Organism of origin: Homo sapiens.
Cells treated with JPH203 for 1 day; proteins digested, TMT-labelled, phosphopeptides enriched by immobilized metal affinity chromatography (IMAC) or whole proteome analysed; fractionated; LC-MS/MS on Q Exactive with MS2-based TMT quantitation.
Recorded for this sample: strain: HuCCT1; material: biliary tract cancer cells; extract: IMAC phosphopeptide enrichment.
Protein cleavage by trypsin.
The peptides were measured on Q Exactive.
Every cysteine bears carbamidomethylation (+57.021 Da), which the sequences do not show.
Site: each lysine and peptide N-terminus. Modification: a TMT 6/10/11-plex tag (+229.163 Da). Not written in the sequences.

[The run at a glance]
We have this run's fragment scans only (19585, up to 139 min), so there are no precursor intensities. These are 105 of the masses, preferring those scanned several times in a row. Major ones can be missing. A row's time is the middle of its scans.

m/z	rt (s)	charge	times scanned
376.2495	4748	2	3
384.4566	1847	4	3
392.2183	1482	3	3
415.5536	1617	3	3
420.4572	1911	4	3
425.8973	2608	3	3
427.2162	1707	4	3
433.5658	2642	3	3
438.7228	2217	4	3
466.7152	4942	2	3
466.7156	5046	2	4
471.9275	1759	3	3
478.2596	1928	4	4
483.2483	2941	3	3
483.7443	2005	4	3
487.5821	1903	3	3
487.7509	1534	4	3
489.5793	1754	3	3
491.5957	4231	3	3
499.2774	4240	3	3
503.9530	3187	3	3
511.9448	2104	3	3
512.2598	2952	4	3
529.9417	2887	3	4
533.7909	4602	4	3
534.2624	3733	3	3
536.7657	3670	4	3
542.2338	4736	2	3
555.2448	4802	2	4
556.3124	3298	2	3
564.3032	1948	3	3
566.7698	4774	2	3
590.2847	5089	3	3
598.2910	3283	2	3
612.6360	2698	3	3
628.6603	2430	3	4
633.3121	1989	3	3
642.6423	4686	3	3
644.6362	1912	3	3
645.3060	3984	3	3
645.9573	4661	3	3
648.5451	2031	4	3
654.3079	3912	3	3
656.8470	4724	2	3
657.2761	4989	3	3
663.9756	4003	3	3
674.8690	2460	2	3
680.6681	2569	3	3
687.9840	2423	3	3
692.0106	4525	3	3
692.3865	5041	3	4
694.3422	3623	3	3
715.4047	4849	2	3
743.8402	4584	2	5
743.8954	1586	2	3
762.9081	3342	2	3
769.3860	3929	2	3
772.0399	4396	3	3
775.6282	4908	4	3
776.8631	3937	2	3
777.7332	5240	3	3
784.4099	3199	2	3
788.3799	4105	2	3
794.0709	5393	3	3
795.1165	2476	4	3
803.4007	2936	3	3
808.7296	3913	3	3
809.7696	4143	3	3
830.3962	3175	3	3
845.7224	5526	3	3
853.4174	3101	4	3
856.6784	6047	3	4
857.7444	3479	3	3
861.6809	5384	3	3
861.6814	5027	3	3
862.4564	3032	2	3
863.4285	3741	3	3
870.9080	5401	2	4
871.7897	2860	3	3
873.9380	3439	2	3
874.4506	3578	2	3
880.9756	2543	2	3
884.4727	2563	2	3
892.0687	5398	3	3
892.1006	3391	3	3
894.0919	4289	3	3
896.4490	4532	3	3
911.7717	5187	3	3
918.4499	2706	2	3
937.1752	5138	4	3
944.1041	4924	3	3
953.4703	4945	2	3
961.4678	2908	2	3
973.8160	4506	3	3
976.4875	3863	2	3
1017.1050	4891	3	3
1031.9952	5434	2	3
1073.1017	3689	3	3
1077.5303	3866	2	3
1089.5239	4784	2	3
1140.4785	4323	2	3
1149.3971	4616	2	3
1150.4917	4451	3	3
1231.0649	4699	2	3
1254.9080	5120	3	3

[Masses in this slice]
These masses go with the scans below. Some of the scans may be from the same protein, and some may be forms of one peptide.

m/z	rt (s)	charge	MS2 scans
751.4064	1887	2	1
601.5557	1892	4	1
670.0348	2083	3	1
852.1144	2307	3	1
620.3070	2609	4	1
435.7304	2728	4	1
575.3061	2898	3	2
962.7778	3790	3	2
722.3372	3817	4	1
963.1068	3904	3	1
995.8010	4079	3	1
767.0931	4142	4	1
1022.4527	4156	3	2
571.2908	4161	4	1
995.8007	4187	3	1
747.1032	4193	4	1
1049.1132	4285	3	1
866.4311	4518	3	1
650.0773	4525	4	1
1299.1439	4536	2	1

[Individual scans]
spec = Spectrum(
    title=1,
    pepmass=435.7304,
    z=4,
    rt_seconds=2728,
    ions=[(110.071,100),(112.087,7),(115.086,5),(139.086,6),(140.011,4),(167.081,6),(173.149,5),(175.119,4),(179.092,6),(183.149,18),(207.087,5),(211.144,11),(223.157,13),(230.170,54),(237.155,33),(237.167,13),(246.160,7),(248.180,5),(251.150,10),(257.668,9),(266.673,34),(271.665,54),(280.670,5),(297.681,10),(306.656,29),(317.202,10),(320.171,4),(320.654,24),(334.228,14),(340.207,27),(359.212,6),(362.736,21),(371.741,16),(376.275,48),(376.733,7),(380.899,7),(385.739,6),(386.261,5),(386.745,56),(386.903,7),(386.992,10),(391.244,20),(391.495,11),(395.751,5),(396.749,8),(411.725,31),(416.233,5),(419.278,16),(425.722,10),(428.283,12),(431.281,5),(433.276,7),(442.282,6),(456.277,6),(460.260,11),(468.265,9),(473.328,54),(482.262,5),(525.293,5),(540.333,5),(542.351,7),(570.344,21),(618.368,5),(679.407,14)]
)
Sequences that fit:
#1 SRS[Phospho]PIIHS[Phospho]PK (prob. 99%)
Source protein: Pre-mRNA cleavage complex 2 protein Pcf11 (PCF11, O94913)
Fragment matches: H immonium (110.071), R-17 immonium (112.087), PI-28 internal (183.149), PI internal (211.144), IH-28 internal (223.157), intact tag (230.170), b2^2 (237.155), y2^2 (237.167), IH internal (251.150), b3-98^2 (271.665), b1 (317.202), b3^2 (320.654), y4-98^2 (340.207), y1 (376.275), b5-98^2 (376.733), y5-98^2 (396.749), b5^2 (425.722), b6-98^2 (433.276), b2-17 (456.277), y2 (473.328), b6^2 (482.262), y3-98 (542.351), y4-98 (679.407)

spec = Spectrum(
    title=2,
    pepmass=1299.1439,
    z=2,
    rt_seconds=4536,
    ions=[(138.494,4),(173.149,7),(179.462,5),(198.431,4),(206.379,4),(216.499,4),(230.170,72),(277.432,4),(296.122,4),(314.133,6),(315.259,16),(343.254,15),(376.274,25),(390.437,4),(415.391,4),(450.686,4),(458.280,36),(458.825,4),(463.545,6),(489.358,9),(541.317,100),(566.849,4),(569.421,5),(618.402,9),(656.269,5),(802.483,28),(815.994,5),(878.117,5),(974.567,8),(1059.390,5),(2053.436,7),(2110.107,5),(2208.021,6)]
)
Sequences that fit:
#1 IDT[Phospho]PPACTEESIATPSEIK (prob. 90%)
Source protein: Pre-mRNA cleavage complex 2 protein Pcf11 (PCF11, O94913)
Fragment matches: intact tag (230.170), PSE-18 internal (296.122), PSE internal (314.133), a1 (315.259), b1 (343.254), y1 (376.274), b2 (458.280), y2 (489.358), b3-98 (541.317), y3 (618.402), PPACTE internal (656.269), y5 (802.483), y7 (974.567)

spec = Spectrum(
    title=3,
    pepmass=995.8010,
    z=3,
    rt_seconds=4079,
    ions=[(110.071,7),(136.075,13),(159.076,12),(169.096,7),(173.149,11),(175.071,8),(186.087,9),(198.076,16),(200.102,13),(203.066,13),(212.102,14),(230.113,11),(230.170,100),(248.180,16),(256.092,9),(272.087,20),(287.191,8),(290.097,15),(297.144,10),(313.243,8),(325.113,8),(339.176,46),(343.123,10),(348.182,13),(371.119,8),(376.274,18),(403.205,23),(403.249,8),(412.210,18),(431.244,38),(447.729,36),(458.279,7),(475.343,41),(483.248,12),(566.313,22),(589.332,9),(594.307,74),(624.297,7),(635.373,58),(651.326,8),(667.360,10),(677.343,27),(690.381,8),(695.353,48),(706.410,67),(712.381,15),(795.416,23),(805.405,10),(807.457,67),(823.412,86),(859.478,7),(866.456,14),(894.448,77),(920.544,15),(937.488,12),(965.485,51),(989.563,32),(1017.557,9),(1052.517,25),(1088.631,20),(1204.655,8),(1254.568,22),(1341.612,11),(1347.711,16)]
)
Sequences that fit:
#1 GGSYTQAASSDSAQGSDVS[Phospho]LTACKV (prob. 98%)
Source protein: HLA class I histocompatibility antigen, A alpha chain (HLA-A, P04439)
Fragment matches: Y immonium (136.075), AS internal (159.076), SS internal (175.071), QG internal (186.087), QA internal (200.102), SD internal (203.066), TQ-18 internal (212.102), TQ internal (230.113), intact tag (230.170), SSD-18 internal (272.087), b1 (287.191), SSD internal (290.097), a3 (403.249), b3 (431.244), y2 (475.343), a4 (566.313), ACK internal (589.332), b4 (594.307), y3 (635.373), y9^2 (651.326), a5 (667.360), b5-18 (677.343), TACK internal (690.381), b5 (695.353), y4 (706.410), a6 (795.416), b6-18 (805.405), y5 (807.457), b6 (823.412), a7 (866.456), b7 (894.448), y6 (920.544), a8 (937.488), b8 (965.485), y7-98 (989.563), b9 (1052.517), y8-98 (1088.631), b11 (1254.568), b12 (1341.612), y11-98 (1347.711)

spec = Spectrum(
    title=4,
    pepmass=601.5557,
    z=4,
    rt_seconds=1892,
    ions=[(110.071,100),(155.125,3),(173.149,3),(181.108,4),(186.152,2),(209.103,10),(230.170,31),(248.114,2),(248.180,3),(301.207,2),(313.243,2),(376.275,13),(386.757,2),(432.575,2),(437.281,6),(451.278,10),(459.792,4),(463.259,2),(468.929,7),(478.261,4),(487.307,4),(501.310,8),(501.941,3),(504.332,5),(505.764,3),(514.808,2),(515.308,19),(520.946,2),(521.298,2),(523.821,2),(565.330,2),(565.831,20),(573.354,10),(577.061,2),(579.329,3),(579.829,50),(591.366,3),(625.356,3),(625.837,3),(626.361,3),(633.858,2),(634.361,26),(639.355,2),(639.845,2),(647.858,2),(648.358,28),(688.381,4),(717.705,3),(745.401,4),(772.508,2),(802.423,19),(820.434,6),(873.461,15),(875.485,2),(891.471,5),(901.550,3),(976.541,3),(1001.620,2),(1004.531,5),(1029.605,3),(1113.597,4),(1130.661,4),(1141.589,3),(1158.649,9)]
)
Sequences that fit:
#1 AKNEQEHHAGGDS[Phospho]QK (prob. 99%)
Source protein: N-acetylgalactosaminyltransferase 7 (GALNT7, Q86SF2)
Fragment matches: H immonium (110.071), HA-28 internal (181.108), HA internal (209.103), intact tag (230.170), b1 (301.207), y1 (376.275), b3^2 (386.757), b7^3 (432.575), b4^2 (451.278), b8^3 (478.261), y2-17 (487.307), b9^3 (501.941), y2 (504.332), y8-98^2 (505.764), b5^2 (515.308), b10^3 (520.946), y3-98 (573.354), prec-98^4 (577.061), b6^2 (579.829), b7-18^2 (639.355), b7-17^2 (639.845), b7^2 (648.358), y4-98 (688.381), y5-98 (745.401), b3 (772.508), y6-98 (802.423), y7-98 (873.461), b4 (901.550), a5 (1001.620), b5 (1029.605), a6 (1130.661), b6 (1158.649)

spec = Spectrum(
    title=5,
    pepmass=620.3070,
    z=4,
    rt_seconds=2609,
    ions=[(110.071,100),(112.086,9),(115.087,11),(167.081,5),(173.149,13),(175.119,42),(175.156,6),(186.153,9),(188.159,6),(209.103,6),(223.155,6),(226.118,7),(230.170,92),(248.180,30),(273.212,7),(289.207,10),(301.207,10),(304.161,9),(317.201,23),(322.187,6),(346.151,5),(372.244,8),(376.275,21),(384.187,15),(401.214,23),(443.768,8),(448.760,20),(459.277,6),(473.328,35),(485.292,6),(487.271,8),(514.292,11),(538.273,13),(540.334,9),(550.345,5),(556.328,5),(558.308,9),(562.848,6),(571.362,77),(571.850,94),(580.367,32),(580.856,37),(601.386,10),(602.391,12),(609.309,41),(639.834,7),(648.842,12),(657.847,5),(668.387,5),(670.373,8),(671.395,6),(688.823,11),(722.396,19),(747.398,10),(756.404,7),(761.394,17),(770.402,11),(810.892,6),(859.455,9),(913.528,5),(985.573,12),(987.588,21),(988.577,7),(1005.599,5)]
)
Sequences that fit:
#1 SPSGLRS[Phospho]PSESPQHIAHPER (prob. 95%)
Source protein: Zinc finger FYVE domain-containing protein 26 (ZFYVE26, Q68DK2)
Fragment matches: H immonium (110.071), R-17 immonium (112.086), y1 (175.119), intact tag (230.170), a1 (289.207), y2 (304.161), b1 (317.201), HIA internal (322.187), y3-17 (384.187), y3 (401.214), b7-98^2 (448.760), y4 (538.273), b4 (558.308), y5 (609.309), b11-98^2 (648.842), b5 (671.395), b11-18^2 (688.823), y6 (722.396), b13-98^2 (761.394), y7 (859.455)

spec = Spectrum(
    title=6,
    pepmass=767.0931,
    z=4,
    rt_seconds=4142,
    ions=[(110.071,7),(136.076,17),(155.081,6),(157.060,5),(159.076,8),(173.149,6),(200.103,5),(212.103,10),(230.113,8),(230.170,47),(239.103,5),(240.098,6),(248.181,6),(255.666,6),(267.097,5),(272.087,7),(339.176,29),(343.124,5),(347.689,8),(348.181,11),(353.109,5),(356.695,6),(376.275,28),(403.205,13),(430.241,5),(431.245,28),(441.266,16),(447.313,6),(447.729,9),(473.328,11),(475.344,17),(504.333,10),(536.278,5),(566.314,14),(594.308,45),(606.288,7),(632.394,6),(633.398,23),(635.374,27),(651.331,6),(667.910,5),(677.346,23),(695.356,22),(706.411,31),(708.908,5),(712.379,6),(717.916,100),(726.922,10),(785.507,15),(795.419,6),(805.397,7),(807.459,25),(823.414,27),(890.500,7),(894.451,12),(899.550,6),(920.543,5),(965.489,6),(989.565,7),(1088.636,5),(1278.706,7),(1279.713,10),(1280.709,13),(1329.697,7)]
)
Sequences that fit:
#1 GGSYTQAASSDSAQGS[Phospho]DVS[Phospho]LTACKV (prob. 25%)
#2 GGSYTQAAS[Phospho]SDSAQGSDVS[Phospho]LTACKV (prob. 25%)
#3 GGSYTQAASSDS[Phospho]AQGSDVS[Phospho]LTACKV (prob. 20%)
#4 GGSYTQAASS[Phospho]DSAQGSDVS[Phospho]LTACKV (prob. 20%)
Source protein: HLA class I histocompatibility antigen, A alpha chain (HLA-A, P04439)
Fragment matches under the best match: Y immonium (136.076), AAS-18 internal (212.103), AAS internal (230.113), intact tag (230.170), b3 (431.245), y2 (475.344), a4 (566.314), b4 (594.308), y3 (635.374), b5-18 (677.346), b5 (695.356), y4 (706.411), a6 (795.419), b6-18 (805.397), y5 (807.459), b6 (823.414), b7 (894.451), y6 (920.543), b8 (965.489), y7-98 (989.565), y8-98 (1088.636)

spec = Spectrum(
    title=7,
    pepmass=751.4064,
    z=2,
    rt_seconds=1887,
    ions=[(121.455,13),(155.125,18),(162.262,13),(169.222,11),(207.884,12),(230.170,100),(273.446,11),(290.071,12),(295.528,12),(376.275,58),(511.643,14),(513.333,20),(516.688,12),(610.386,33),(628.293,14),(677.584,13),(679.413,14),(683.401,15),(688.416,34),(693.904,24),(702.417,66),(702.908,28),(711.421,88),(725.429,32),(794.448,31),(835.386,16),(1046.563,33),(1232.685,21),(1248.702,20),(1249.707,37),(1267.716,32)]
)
Sequences that fit:
#1 GQGPRS[Phospho]PHK (prob. 99%)
Source protein: Nucleolar protein 9 (NOP9, Q86U38)
Fragment matches: intact tag (230.170), y1 (376.275), y2 (513.333), y3 (610.386), y4-98 (679.413), prec-98^2 (702.417), b5 (725.429), b6-98 (794.448)

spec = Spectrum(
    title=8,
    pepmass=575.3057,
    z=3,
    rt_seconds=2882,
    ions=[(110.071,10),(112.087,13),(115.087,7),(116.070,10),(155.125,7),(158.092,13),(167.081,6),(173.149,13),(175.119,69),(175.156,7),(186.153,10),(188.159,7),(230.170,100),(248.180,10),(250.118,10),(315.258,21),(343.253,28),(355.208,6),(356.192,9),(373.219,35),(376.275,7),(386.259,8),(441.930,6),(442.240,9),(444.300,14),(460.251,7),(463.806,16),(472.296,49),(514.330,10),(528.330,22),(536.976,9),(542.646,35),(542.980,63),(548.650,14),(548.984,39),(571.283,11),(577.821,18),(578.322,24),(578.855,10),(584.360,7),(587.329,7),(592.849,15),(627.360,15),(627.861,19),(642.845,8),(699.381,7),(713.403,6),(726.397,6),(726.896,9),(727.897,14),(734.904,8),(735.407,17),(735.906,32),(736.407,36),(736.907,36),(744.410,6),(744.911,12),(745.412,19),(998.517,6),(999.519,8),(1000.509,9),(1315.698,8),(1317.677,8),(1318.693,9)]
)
Sequences that fit:
#1 LEPKEES[Phospho]PTR (prob. 99%)
Source protein: NAD-dependent protein deacylase sirtuin-6 (SIRT6, Q8N6T7)
Fragment matches: R-17 immonium (112.087), y1-17 (158.092), y1 (175.119), intact tag (230.170), a1 (315.258), b1 (343.253), y3-18 (355.208), y3-17 (356.192), y3 (373.219), y4-98 (442.240), a2 (444.300), b4^2 (463.806), b2 (472.296), b5^2 (528.330), prec-98^3 (542.646), prec-98^3 isotope (542.980), y5-98 (571.283), y8-98^2 (577.821), y8-98^2 isotope (578.322), EPK internal (584.360), b6^2 (592.849), b7-98^2 (627.360), b7-98^2 isotope (627.861), EPKE internal (713.403)

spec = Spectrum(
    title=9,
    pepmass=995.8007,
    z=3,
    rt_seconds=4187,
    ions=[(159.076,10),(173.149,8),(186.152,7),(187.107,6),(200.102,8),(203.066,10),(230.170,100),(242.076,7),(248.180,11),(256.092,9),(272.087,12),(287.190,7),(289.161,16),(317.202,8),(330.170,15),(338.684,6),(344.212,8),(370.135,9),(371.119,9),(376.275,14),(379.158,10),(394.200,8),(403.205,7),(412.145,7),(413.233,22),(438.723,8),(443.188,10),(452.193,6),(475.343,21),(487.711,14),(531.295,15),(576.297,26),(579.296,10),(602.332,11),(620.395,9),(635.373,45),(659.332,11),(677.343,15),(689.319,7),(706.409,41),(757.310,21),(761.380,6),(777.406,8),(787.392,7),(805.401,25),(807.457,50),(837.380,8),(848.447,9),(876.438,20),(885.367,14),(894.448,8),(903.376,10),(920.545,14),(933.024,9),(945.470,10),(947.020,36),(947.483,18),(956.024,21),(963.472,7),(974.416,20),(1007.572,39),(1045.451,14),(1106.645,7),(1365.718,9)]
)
The same precursor as scan 3, but 2 min later. A modification may sit on another residue here, which would move the fragments between the two sites. Shared peaks include that scan's b1, y2, y3, y4, y5 and y6.
Sequences that fit:
#1 GGS[Phospho]YTQAASSDSAQGSDVSLTACKV (prob. 99%)
Source protein: HLA class I histocompatibility antigen, A alpha chain (HLA-A, P04439)
Fragment matches: AS internal (159.076), VS internal (187.107), QA internal (200.102), SD internal (203.066), intact tag (230.170), b1 (287.190), b2 (344.212), b3-98 (413.233), y2 (475.343), b4-98 (576.297), y9-18^2 (602.332), y3 (635.373), b5-98 (677.343), y4 (706.409), b5-18 (757.310), b6-98 (805.401), y5 (807.457), b7-98 (876.438), b6-18 (885.367), b6 (903.376), y6 (920.545), b8-98 (947.483), b7 (974.416), y7 (1007.572), b8 (1045.451), y8 (1106.645), y11 (1365.718)

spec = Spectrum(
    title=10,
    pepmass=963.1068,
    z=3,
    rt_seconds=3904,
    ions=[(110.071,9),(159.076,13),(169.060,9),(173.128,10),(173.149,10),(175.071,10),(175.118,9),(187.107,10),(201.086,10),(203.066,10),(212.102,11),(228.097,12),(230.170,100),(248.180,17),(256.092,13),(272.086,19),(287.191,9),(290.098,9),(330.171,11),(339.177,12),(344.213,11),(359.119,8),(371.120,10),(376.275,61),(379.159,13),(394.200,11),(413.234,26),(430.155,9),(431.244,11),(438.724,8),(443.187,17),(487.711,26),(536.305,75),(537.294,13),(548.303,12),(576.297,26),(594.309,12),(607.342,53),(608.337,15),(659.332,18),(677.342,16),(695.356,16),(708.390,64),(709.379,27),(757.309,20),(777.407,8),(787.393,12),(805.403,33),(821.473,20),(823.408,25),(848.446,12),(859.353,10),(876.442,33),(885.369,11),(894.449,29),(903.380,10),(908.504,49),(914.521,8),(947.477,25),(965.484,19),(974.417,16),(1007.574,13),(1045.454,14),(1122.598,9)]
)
Sequences that fit:
#1 GGS[Phospho]YTQAASSDSAQGSDVSLTACK isolated at M+1 (prob. 80%)
#2 GGSYT[Phospho]QAASSDSAQGSDVSLTACK isolated at M+1 (prob. 20%)
Source protein: HLA class I histocompatibility antigen, A alpha chain (HLA-A, P04439)
Fragment matches under the best match: AS internal (159.076), SS internal (175.071), VS internal (187.107), SD internal (203.066), intact tag (230.170), SSD-18 internal (272.086), b1 (287.191), SSD internal (290.098), b2 (344.213), y1 (376.275), b3-98 (413.234), y2 (536.305), b4-98 (576.297), y3 (607.342), b5-98 (677.342), y4 (708.390), b5-18 (757.309), b6-98 (805.403), y5 (821.473), b7-98 (876.442), b6-18 (885.369), b6 (903.380), y6 (908.504), b8-98 (947.477), b7 (974.417), y7 (1007.574), b8 (1045.454), y8 (1122.598)

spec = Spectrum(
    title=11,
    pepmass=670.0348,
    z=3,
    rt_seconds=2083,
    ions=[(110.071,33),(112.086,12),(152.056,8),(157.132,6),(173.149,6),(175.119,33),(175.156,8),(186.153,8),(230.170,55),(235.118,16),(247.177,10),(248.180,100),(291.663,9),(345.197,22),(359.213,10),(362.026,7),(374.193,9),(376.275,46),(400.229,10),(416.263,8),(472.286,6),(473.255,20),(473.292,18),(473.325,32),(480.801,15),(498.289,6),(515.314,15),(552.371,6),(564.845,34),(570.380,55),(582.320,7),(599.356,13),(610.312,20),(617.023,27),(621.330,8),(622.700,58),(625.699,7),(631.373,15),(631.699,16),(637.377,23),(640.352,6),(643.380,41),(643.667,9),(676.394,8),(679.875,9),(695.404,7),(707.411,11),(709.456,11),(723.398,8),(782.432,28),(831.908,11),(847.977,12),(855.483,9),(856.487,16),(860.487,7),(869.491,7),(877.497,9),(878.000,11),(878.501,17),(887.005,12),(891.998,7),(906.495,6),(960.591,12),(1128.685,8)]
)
Sequences that fit:
#1 ERPTS[Phospho]PAPHRPPK (prob. 98%)
Source protein: NAD-dependent protein deacylase sirtuin-6 (SIRT6, Q8N6T7)
Fragment matches: H immonium (110.071), R-17 immonium (112.086), intact tag (230.170), b1 (359.213), y1 (376.275), y6-17^2 (472.286), y2 (473.325), y6^2 (480.801), b2-17 (498.289), b2 (515.314), y3-18 (552.371), y8^2 (564.845), y3 (570.380), y9-98^2 (599.356), prec-98^3 (637.377), b4-18 (695.404), y4-17 (709.456), b5-98 (782.432), y6 (960.591), y8 (1128.685)

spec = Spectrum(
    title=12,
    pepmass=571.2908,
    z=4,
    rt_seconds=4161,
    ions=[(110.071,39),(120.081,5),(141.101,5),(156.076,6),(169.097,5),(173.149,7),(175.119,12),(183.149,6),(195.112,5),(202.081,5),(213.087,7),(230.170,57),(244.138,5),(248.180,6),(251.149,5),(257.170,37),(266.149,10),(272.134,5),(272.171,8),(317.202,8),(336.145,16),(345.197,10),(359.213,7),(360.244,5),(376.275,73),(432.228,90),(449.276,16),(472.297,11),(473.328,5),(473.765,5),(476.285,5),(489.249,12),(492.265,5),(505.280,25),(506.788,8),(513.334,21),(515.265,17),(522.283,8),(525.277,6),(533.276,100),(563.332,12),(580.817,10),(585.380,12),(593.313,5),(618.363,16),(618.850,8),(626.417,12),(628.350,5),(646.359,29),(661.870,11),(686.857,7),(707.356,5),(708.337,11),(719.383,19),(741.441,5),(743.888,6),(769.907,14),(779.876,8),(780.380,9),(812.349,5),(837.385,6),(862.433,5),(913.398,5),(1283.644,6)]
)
Sequences that fit:
#1 SDTLTDS[Phospho]QIDRDLHK (prob. 99%)
Source protein: Probable helicase senataxin (SETX, Q7Z333)
Fragment matches: H immonium (110.071), intact tag (230.170), DR-28 internal (244.138), LH internal (251.149), y2^2 (257.170), DR internal (272.134), b1 (317.202), y1 (376.275), b2 (432.228), y5^2 (449.276), a3 (505.280), y6^2 (506.788), y2 (513.334), b3-18 (515.265), b3 (533.276), y7^2 (563.332), a4 (618.363), y8-17^2 (618.850), y3 (626.417), b4-18 (628.350), b4 (646.359), y9-98^2 (661.870), y10-98^2 (719.383), y4 (741.441), y11-98^2 (769.907), b12-98^2 (779.876), b12-98^2 isotope (780.380), b6 (862.433)

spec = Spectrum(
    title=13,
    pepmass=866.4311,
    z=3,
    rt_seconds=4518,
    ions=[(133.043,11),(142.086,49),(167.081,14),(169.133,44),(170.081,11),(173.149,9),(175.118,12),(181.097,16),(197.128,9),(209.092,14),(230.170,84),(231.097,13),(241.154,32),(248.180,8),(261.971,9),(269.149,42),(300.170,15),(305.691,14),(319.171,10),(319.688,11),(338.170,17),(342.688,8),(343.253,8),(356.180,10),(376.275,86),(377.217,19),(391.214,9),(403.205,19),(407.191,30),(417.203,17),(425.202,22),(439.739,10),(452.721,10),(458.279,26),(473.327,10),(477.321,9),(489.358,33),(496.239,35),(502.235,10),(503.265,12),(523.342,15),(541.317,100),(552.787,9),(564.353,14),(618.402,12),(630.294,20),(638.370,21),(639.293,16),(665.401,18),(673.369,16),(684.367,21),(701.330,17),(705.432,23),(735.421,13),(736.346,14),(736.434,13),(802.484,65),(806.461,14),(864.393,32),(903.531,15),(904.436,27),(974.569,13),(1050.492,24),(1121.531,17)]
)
The same neutral mass as scan 2, at another charge and at about the same time. Recurring here: scan 2's b1, b2, y1, y2, y3, y5 and y7.
Sequences that fit:
#1 IDT[Phospho]PPACTEESIATPSEIK (prob. 99%)
Source protein: Pre-mRNA cleavage complex 2 protein Pcf11 (PCF11, O94913)
Fragment matches: C(cam) immonium (133.043), intact tag (230.170), b1 (343.253), y1 (376.275), b2 (458.279), y2 (489.358), b3-98 (541.317), y3 (618.402), b4-98 (638.370), b3 (639.293), y4 (705.432), b5-98 (735.421), b4 (736.346), y5 (802.484), b6-98 (806.461), y6 (903.531), b6 (904.436), y7 (974.569)

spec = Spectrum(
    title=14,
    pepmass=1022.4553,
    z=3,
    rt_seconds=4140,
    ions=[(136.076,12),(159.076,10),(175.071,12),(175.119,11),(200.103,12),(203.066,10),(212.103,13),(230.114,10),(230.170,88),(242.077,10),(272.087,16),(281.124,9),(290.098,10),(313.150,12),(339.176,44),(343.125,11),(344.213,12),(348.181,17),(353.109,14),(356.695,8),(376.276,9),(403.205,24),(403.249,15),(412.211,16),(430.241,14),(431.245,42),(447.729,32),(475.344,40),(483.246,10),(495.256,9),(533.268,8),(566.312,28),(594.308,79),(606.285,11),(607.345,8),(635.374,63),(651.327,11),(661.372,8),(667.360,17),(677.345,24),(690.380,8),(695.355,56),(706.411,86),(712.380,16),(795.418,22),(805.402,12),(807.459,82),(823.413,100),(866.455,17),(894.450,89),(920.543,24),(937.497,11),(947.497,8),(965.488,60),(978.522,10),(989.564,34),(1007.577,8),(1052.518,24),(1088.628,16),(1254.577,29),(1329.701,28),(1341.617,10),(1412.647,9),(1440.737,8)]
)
Relative to scan 3, this peptide measures about 79.96 Da heavier. Recurring here: that scan's b11, b12, y2, y3, y4, y5, y6 and y9^2.
Sequences that fit:
#1 GGSYTQAASSDSAQGS[Phospho]DVS[Phospho]LTACKV (prob. 95%)
Source protein: HLA class I histocompatibility antigen, A alpha chain (HLA-A, P04439)
Fragment matches: Y immonium (136.076), AS internal (159.076), SS internal (175.071), QA internal (200.103), SD internal (203.066), TQ-18 internal (212.103), TQ internal (230.114), intact tag (230.170), SSD-18 internal (272.087), SSD internal (290.098), b2 (344.213), a3 (403.249), b3 (431.245), y2 (475.344), a4 (566.312), b4 (594.308), y3 (635.374), y9^2 (651.327), a5 (667.360), b5-18 (677.345), TACK internal (690.380), b5 (695.355), y4 (706.411), a6 (795.418), b6-18 (805.402), y5 (807.459), b6 (823.413), a7 (866.455), b7 (894.450), y6 (920.543), a8 (937.497), b8 (965.488), y7-98 (989.564), b9 (1052.518), y8-98 (1088.628), b11 (1254.577), b12 (1341.617), b13 (1412.647)

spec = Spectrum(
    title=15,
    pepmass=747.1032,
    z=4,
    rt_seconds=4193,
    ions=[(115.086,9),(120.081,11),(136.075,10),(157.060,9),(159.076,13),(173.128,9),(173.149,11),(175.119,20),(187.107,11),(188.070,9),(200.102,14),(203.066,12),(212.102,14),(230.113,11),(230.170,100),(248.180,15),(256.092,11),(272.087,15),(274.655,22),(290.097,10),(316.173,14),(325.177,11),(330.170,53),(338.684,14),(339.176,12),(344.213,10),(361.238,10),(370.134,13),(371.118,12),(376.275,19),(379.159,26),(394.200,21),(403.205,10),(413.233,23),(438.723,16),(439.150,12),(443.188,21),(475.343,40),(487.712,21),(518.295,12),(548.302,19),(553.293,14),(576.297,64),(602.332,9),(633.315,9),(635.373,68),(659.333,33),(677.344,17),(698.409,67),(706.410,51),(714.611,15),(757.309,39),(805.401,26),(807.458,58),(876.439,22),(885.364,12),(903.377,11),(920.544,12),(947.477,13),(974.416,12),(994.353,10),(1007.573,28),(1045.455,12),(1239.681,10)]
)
The same neutral mass as scan 3, in a different charge state, but 2 min later. A modification may sit on another residue here, which would move the fragments between the two sites. Recurring here: scan 3's y2, y3, y4, y5 and y6.
Sequences that fit:
#1 GGS[Phospho]YTQAASSDSAQGSDVSLTACKV (prob. 99%)
Source protein: HLA class I histocompatibility antigen, A alpha chain (HLA-A, P04439)
Fragment matches: Y immonium (136.075), AS internal (159.076), VS internal (187.107), QA internal (200.102), SD internal (203.066), TQ-18 internal (212.102), TQ internal (230.113), intact tag (230.170), SSD-18 internal (272.087), SSD internal (290.097), b2 (344.213), b3-98 (413.233), y2 (475.343), CK internal (518.295), b4-98 (576.297), y9-18^2 (602.332), y3 (635.373), b5-98 (677.344), y4 (706.410), b5-18 (757.309), b6-98 (805.401), y5 (807.458), b7-98 (876.439), b6-18 (885.364), b6 (903.377), y6 (920.544), b8-98 (947.477), b7 (974.416), y7 (1007.573), b8 (1045.455)

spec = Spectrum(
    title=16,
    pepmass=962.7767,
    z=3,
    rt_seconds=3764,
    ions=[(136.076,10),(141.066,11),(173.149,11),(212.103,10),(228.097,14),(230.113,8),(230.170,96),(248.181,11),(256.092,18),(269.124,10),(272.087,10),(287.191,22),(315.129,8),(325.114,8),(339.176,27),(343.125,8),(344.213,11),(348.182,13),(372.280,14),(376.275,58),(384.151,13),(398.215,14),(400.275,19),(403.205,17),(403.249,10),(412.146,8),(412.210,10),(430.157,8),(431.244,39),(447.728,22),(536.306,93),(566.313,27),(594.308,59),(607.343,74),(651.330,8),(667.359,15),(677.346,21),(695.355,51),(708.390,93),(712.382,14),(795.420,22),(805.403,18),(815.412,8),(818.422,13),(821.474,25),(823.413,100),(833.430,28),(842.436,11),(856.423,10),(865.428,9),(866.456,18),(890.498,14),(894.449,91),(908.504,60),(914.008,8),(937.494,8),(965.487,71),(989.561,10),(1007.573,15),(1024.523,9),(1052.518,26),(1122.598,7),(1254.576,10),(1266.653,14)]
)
Against scan 9, the neutral mass is about 99.07 Da lighter. Recurring here: scan 9's b1 and b2. Moved by the same mass: that scan's y2 to 376.275 (y1 here), y3 to 536.306 (y2 here), y4 to 607.343 (y3 here), y5 to 708.390 (y4 here), y6 to 821.474 (y5 here).
Sequences that fit:
#1 GGSYTQAASSDS[Phospho]AQGSDVSLTACK (prob. 85%)
#2 GGSYTQAASS[Phospho]DSAQGSDVSLTACK (prob. 10%)
Source protein: HLA class I histocompatibility antigen, A alpha chain (HLA-A, P04439)
Fragment matches under the best match: Y immonium (136.076), TQ-18 internal (212.103), TQ internal (230.113), intact tag (230.170), b1 (287.191), b2 (344.213), y1 (376.275), a3 (403.249), b3 (431.244), y2 (536.306), a4 (566.313), b4 (594.308), y3 (607.343), a5 (667.359), b5-18 (677.346), b5 (695.355), y4 (708.390), a6 (795.420), b6-18 (805.403), y5 (821.474), b6 (823.413), a7 (866.456), y6-18 (890.498), b7 (894.449), y6 (908.504), a8 (937.494), b8 (965.487), y7-18 (989.561), y7 (1007.573), a9 (1024.523), b9 (1052.518), y8 (1122.598), b11 (1254.576), y10 (1266.653)

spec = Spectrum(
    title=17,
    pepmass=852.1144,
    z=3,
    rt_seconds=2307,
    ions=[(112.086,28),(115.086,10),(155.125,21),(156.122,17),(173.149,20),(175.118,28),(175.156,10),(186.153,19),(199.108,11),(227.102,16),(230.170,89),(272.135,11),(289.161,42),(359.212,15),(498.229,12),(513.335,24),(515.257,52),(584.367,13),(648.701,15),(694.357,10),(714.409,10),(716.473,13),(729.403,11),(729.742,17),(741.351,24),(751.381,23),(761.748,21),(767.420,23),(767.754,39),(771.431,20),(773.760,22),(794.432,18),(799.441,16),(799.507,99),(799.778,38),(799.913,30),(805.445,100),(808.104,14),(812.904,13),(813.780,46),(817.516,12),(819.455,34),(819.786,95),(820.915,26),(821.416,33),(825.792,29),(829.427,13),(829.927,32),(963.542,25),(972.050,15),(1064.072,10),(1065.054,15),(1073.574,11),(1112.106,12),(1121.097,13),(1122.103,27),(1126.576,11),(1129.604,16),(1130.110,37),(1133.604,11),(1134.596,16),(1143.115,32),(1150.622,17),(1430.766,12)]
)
Sequences that fit:
#1 EKT[Phospho]PPRPQGQRPEPENR (prob. 90%)
Source protein: E3 ubiquitin-protein ligase RNF185 (RNF185, Q96GF1)
Fragment matches: R-17 immonium (112.086), y1 (175.118), intact tag (230.170), y2-17 (272.135), y2 (289.161), b1 (359.212), y4-17 (498.229), y4 (515.257), b2 (716.473), y6 (741.351), b3-98 (799.507), prec-98^3 (819.455), prec-98^3 isotope (819.786), y14-17^2 (820.915), y14-17^2 isotope (821.416), y14^2 (829.427), b5-18 (1073.574)

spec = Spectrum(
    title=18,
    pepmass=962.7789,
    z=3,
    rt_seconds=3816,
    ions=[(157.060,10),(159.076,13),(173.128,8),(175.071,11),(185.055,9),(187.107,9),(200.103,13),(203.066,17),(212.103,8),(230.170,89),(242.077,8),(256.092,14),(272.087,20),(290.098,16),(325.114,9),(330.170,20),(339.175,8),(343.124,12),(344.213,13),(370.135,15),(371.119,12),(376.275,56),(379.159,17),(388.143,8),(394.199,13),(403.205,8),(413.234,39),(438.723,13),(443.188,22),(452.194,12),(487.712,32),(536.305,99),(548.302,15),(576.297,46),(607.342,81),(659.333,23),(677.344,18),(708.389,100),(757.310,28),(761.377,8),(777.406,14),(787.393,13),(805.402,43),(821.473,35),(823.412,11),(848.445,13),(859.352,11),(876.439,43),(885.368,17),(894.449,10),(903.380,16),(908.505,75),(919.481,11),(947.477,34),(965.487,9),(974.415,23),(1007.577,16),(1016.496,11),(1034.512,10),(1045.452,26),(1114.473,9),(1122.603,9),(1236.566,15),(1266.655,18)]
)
The same precursor as scan 16. A modification may sit on another residue here, which would move the fragments between the two sites. Shared peaks include scan 16's y2, y3, y4, y5, y6, y7, y8 and y10.
Sequences that fit:
#1 GGS[Phospho]YTQAASSDSAQGSDVSLTACK (prob. 99%)
Source protein: HLA class I histocompatibility antigen, A alpha chain (HLA-A, P04439)
Fragment matches: SS-18 internal (157.060), AS internal (159.076), SS internal (175.071), SD-18 internal (185.055), VS internal (187.107), QA internal (200.103), SD internal (203.066), intact tag (230.170), SSD-18 internal (272.087), SSD internal (290.098), b2 (344.213), y1 (376.275), QGSD internal (388.143), b3-98 (413.234), y2 (536.305), b4-98 (576.297), y3 (607.342), b5-98 (677.344), y4 (708.389), b5-18 (757.310), b6-98 (805.402), y5 (821.473), b7-98 (876.439), b6-18 (885.368), b6 (903.380), y6 (908.505), b8-98 (947.477), b7 (974.415), y7 (1007.577), b9-98 (1034.512), b8 (1045.452), b9-18 (1114.473), y8 (1122.603), b11-98 (1236.566), y10 (1266.655)

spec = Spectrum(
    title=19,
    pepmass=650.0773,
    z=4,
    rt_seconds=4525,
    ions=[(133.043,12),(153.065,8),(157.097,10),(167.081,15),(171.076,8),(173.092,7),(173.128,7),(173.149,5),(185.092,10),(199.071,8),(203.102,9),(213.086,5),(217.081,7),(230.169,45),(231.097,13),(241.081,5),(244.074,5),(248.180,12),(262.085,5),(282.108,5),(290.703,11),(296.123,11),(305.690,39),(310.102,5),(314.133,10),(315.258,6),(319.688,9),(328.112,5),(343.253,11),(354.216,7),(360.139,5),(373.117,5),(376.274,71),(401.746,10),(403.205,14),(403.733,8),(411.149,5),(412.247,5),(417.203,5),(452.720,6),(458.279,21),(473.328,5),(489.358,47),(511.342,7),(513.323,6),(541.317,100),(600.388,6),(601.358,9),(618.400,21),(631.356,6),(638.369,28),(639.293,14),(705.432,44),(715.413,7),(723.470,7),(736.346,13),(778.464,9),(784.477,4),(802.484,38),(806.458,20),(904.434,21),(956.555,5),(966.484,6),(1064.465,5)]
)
The same neutral mass as scan 2, in a different charge state and at about the same time. The peaks in common include scan 2's b1, b2, y1, y2, y3 and y5.
Sequences that fit:
#1 IDT[Phospho]PPACTEESIATPSEIK (prob. 99%)
Source protein: Pre-mRNA cleavage complex 2 protein Pcf11 (PCF11, O94913)
Fragment matches: C(cam) immonium (133.043), PS-28 internal (157.097), PS-18 internal (167.081), AT internal (173.092), PS internal (185.092), ES-18 internal (199.071), TE-28 internal (203.102), TE-18 internal (213.086), ES internal (217.081), intact tag (230.169), TE internal (231.097), CT-18 internal (244.074), CT internal (262.085), PSE-18 internal (296.123), PSE internal (314.133), a1 (315.258), b1 (343.253), TEE internal (360.139), y1 (376.274), y5^2 (401.746), b2 (458.279), y2 (489.358), b3-98 (541.317), y3-18 (600.388), y3 (618.400), b4-98 (638.369), b3 (639.293), y4 (705.432), b4 (736.346), y5-18 (784.477), y5 (802.484), b6-98 (806.458), b6 (904.434), y7-18 (956.555), b7-98 (966.484), b7 (1064.465)

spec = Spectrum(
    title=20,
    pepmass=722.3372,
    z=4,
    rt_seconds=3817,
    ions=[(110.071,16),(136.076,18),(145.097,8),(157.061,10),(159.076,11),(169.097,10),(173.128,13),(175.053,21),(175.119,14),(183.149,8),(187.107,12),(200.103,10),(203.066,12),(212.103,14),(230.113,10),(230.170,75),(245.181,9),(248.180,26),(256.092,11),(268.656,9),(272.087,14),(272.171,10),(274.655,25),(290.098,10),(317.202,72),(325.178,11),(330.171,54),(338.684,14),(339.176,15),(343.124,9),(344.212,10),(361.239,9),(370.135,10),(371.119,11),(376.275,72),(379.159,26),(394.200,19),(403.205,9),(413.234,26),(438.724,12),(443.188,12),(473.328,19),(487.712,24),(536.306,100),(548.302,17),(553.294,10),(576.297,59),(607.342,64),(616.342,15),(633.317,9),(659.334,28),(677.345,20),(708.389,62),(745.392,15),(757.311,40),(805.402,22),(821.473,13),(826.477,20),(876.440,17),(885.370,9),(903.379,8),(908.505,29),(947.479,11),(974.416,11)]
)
Same neutral mass as scan 18, at another charge and at about the same time. The peaks in common include scan 18's b6, b7, y1, y2, y3, y4, y5 and y6.
Sequences that fit:
#1 GGS[Phospho]YTQAASSDSAQGSDVSLTACK (prob. 99%)
Source protein: HLA class I histocompatibility antigen, A alpha chain (HLA-A, P04439)
Fragment matches: Y immonium (136.076), AS internal (159.076), VS-18 internal (169.097), VS internal (187.107), QA internal (200.103), SD internal (203.066), TQ-18 internal (212.103), TQ internal (230.113), intact tag (230.170), y2^2 (268.656), SSD-18 internal (272.087), SSD internal (290.098), b2 (344.212), y1 (376.275), b3-98 (413.234), y2 (536.306), y8-17^2 (553.294), b4-98 (576.297), y3 (607.342), b5-98 (677.345), y4 (708.389), b5-18 (757.311), b6-98 (805.402), y5 (821.473), b7-98 (876.440), b6-18 (885.370), b6 (903.379), y6 (908.505), b8-98 (947.479), b7 (974.416)

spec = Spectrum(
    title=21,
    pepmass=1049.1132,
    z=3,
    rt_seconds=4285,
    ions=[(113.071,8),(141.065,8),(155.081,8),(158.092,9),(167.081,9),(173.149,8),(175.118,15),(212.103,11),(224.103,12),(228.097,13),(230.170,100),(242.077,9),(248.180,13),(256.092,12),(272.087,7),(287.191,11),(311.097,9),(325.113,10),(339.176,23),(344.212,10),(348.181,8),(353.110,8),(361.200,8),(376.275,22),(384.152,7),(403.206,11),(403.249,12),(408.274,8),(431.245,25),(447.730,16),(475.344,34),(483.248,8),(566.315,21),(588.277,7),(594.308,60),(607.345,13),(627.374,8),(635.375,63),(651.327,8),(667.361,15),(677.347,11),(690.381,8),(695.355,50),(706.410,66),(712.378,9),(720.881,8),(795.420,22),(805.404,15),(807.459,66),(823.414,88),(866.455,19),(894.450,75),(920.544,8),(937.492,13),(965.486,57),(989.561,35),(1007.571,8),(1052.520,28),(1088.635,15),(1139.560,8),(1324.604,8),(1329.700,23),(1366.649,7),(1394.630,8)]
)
Against scan 14, this peptide measures about 79.97 Da heavier. The peaks in common include scan 14's b8, b9, y2, y3, y4, y5, y6 and y9^2.
Sequences that fit:
#1 GGSYTQAASSDS[Phospho]AQGS[Phospho]DVS[Phospho]LTACKV (prob. 70%)
#2 GGSYTQAASS[Phospho]DSAQGS[Phospho]DVS[Phospho]LTACKV (prob. 15%)
#3 GGSYTQAASS[Phospho]DS[Phospho]AQGSDVS[Phospho]LTACKV (prob. 5%)
Source protein: HLA class I histocompatibility antigen, A alpha chain (HLA-A, P04439)
Fragment matches under the best match: intact tag (230.170), b1 (287.191), b2 (344.212), a3 (403.249), b3 (431.245), y2 (475.344), a4 (566.315), b4 (594.308), y3 (635.375), y9^2 (651.327), a5 (667.361), b5-18 (677.347), TACK internal (690.381), b5 (695.355), y4 (706.410), a6 (795.420), b6-18 (805.404), y5 (807.459), b6 (823.414), a7 (866.455), b7 (894.450), y6 (920.544), a8 (937.492), b8 (965.486), y7-98 (989.561), b9 (1052.520), y8-98 (1088.635), b10 (1139.560), b13-98 (1394.630)

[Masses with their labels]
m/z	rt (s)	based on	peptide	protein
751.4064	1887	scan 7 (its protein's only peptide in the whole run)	GQGPRS[Phospho]PHK	NOP9 (rests on one peptide)
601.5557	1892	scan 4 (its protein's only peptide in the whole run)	AKNEQEHHAGGDS[Phospho]QK	GALNT7 (rests on one peptide)
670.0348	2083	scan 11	ERPTS[Phospho]PAPHRPPK	SIRT6
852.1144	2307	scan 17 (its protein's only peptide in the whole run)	EKT[Phospho]PPRPQGQRPEPENR	RNF185 (rests on one peptide)
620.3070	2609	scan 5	SPSGLRS[Phospho]PSESPQHIAHPER	ZFYVE26
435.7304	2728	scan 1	SRS[Phospho]PIIHS[Phospho]PK	PCF11
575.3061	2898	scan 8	LEPKEES[Phospho]PTR	SIRT6
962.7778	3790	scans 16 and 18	GGS[Phospho]YTQAASSDSAQGSDVSLTACK	HLA-A
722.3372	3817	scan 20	GGS[Phospho]YTQAASSDSAQGSDVSLTACK	HLA-A
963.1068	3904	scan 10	GGS[Phospho]YTQAASSDSAQGSDVSLTACK isolated at M+1 (site uncertain)	HLA-A
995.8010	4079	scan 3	GGSYTQAASSDSAQGSDVS[Phospho]LTACKV	HLA-A
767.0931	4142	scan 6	GGSYTQAASSDSAQGS[Phospho]DVS[Phospho]LTACKV (site uncertain)	HLA-A
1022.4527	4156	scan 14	GGSYTQAASSDSAQGS[Phospho]DVS[Phospho]LTACKV	HLA-A
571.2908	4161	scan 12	SDTLTDS[Phospho]QIDRDLHK	SETX
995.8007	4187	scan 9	GGS[Phospho]YTQAASSDSAQGSDVSLTACKV	HLA-A
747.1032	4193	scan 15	GGS[Phospho]YTQAASSDSAQGSDVSLTACKV	HLA-A
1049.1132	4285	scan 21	GGSYTQAASSDS[Phospho]AQGS[Phospho]DVS[Phospho]LTACKV (site uncertain)	HLA-A
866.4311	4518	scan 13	IDT[Phospho]PPACTEESIATPSEIK	PCF11
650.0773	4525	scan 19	IDT[Phospho]PPACTEESIATPSEIK	PCF11
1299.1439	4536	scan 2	IDT[Phospho]PPACTEESIATPSEIK	PCF11

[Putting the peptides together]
- Scans 1, 2, 13 and 19: 2 peptides of Pre-mRNA cleavage complex 2 protein Pcf11 (PCF11, O94913). These scans cover residues 487-496 and 1528-1546 of its 1555 residues.
- Scans 3, 6, 9, 10, 14, 15, 16, 18, 20 and 21: 2 peptides of HLA class I histocompatibility antigen, A alpha chain (HLA-A, P04439). These scans cover residues 341-365 of its 365 residues.
- Scans 8 and 11: 2 peptides of NAD-dependent protein deacylase sirtuin-6 (SIRT6, Q8N6T7). These scans cover residues 297-306 and 334-346 of its 355 residues.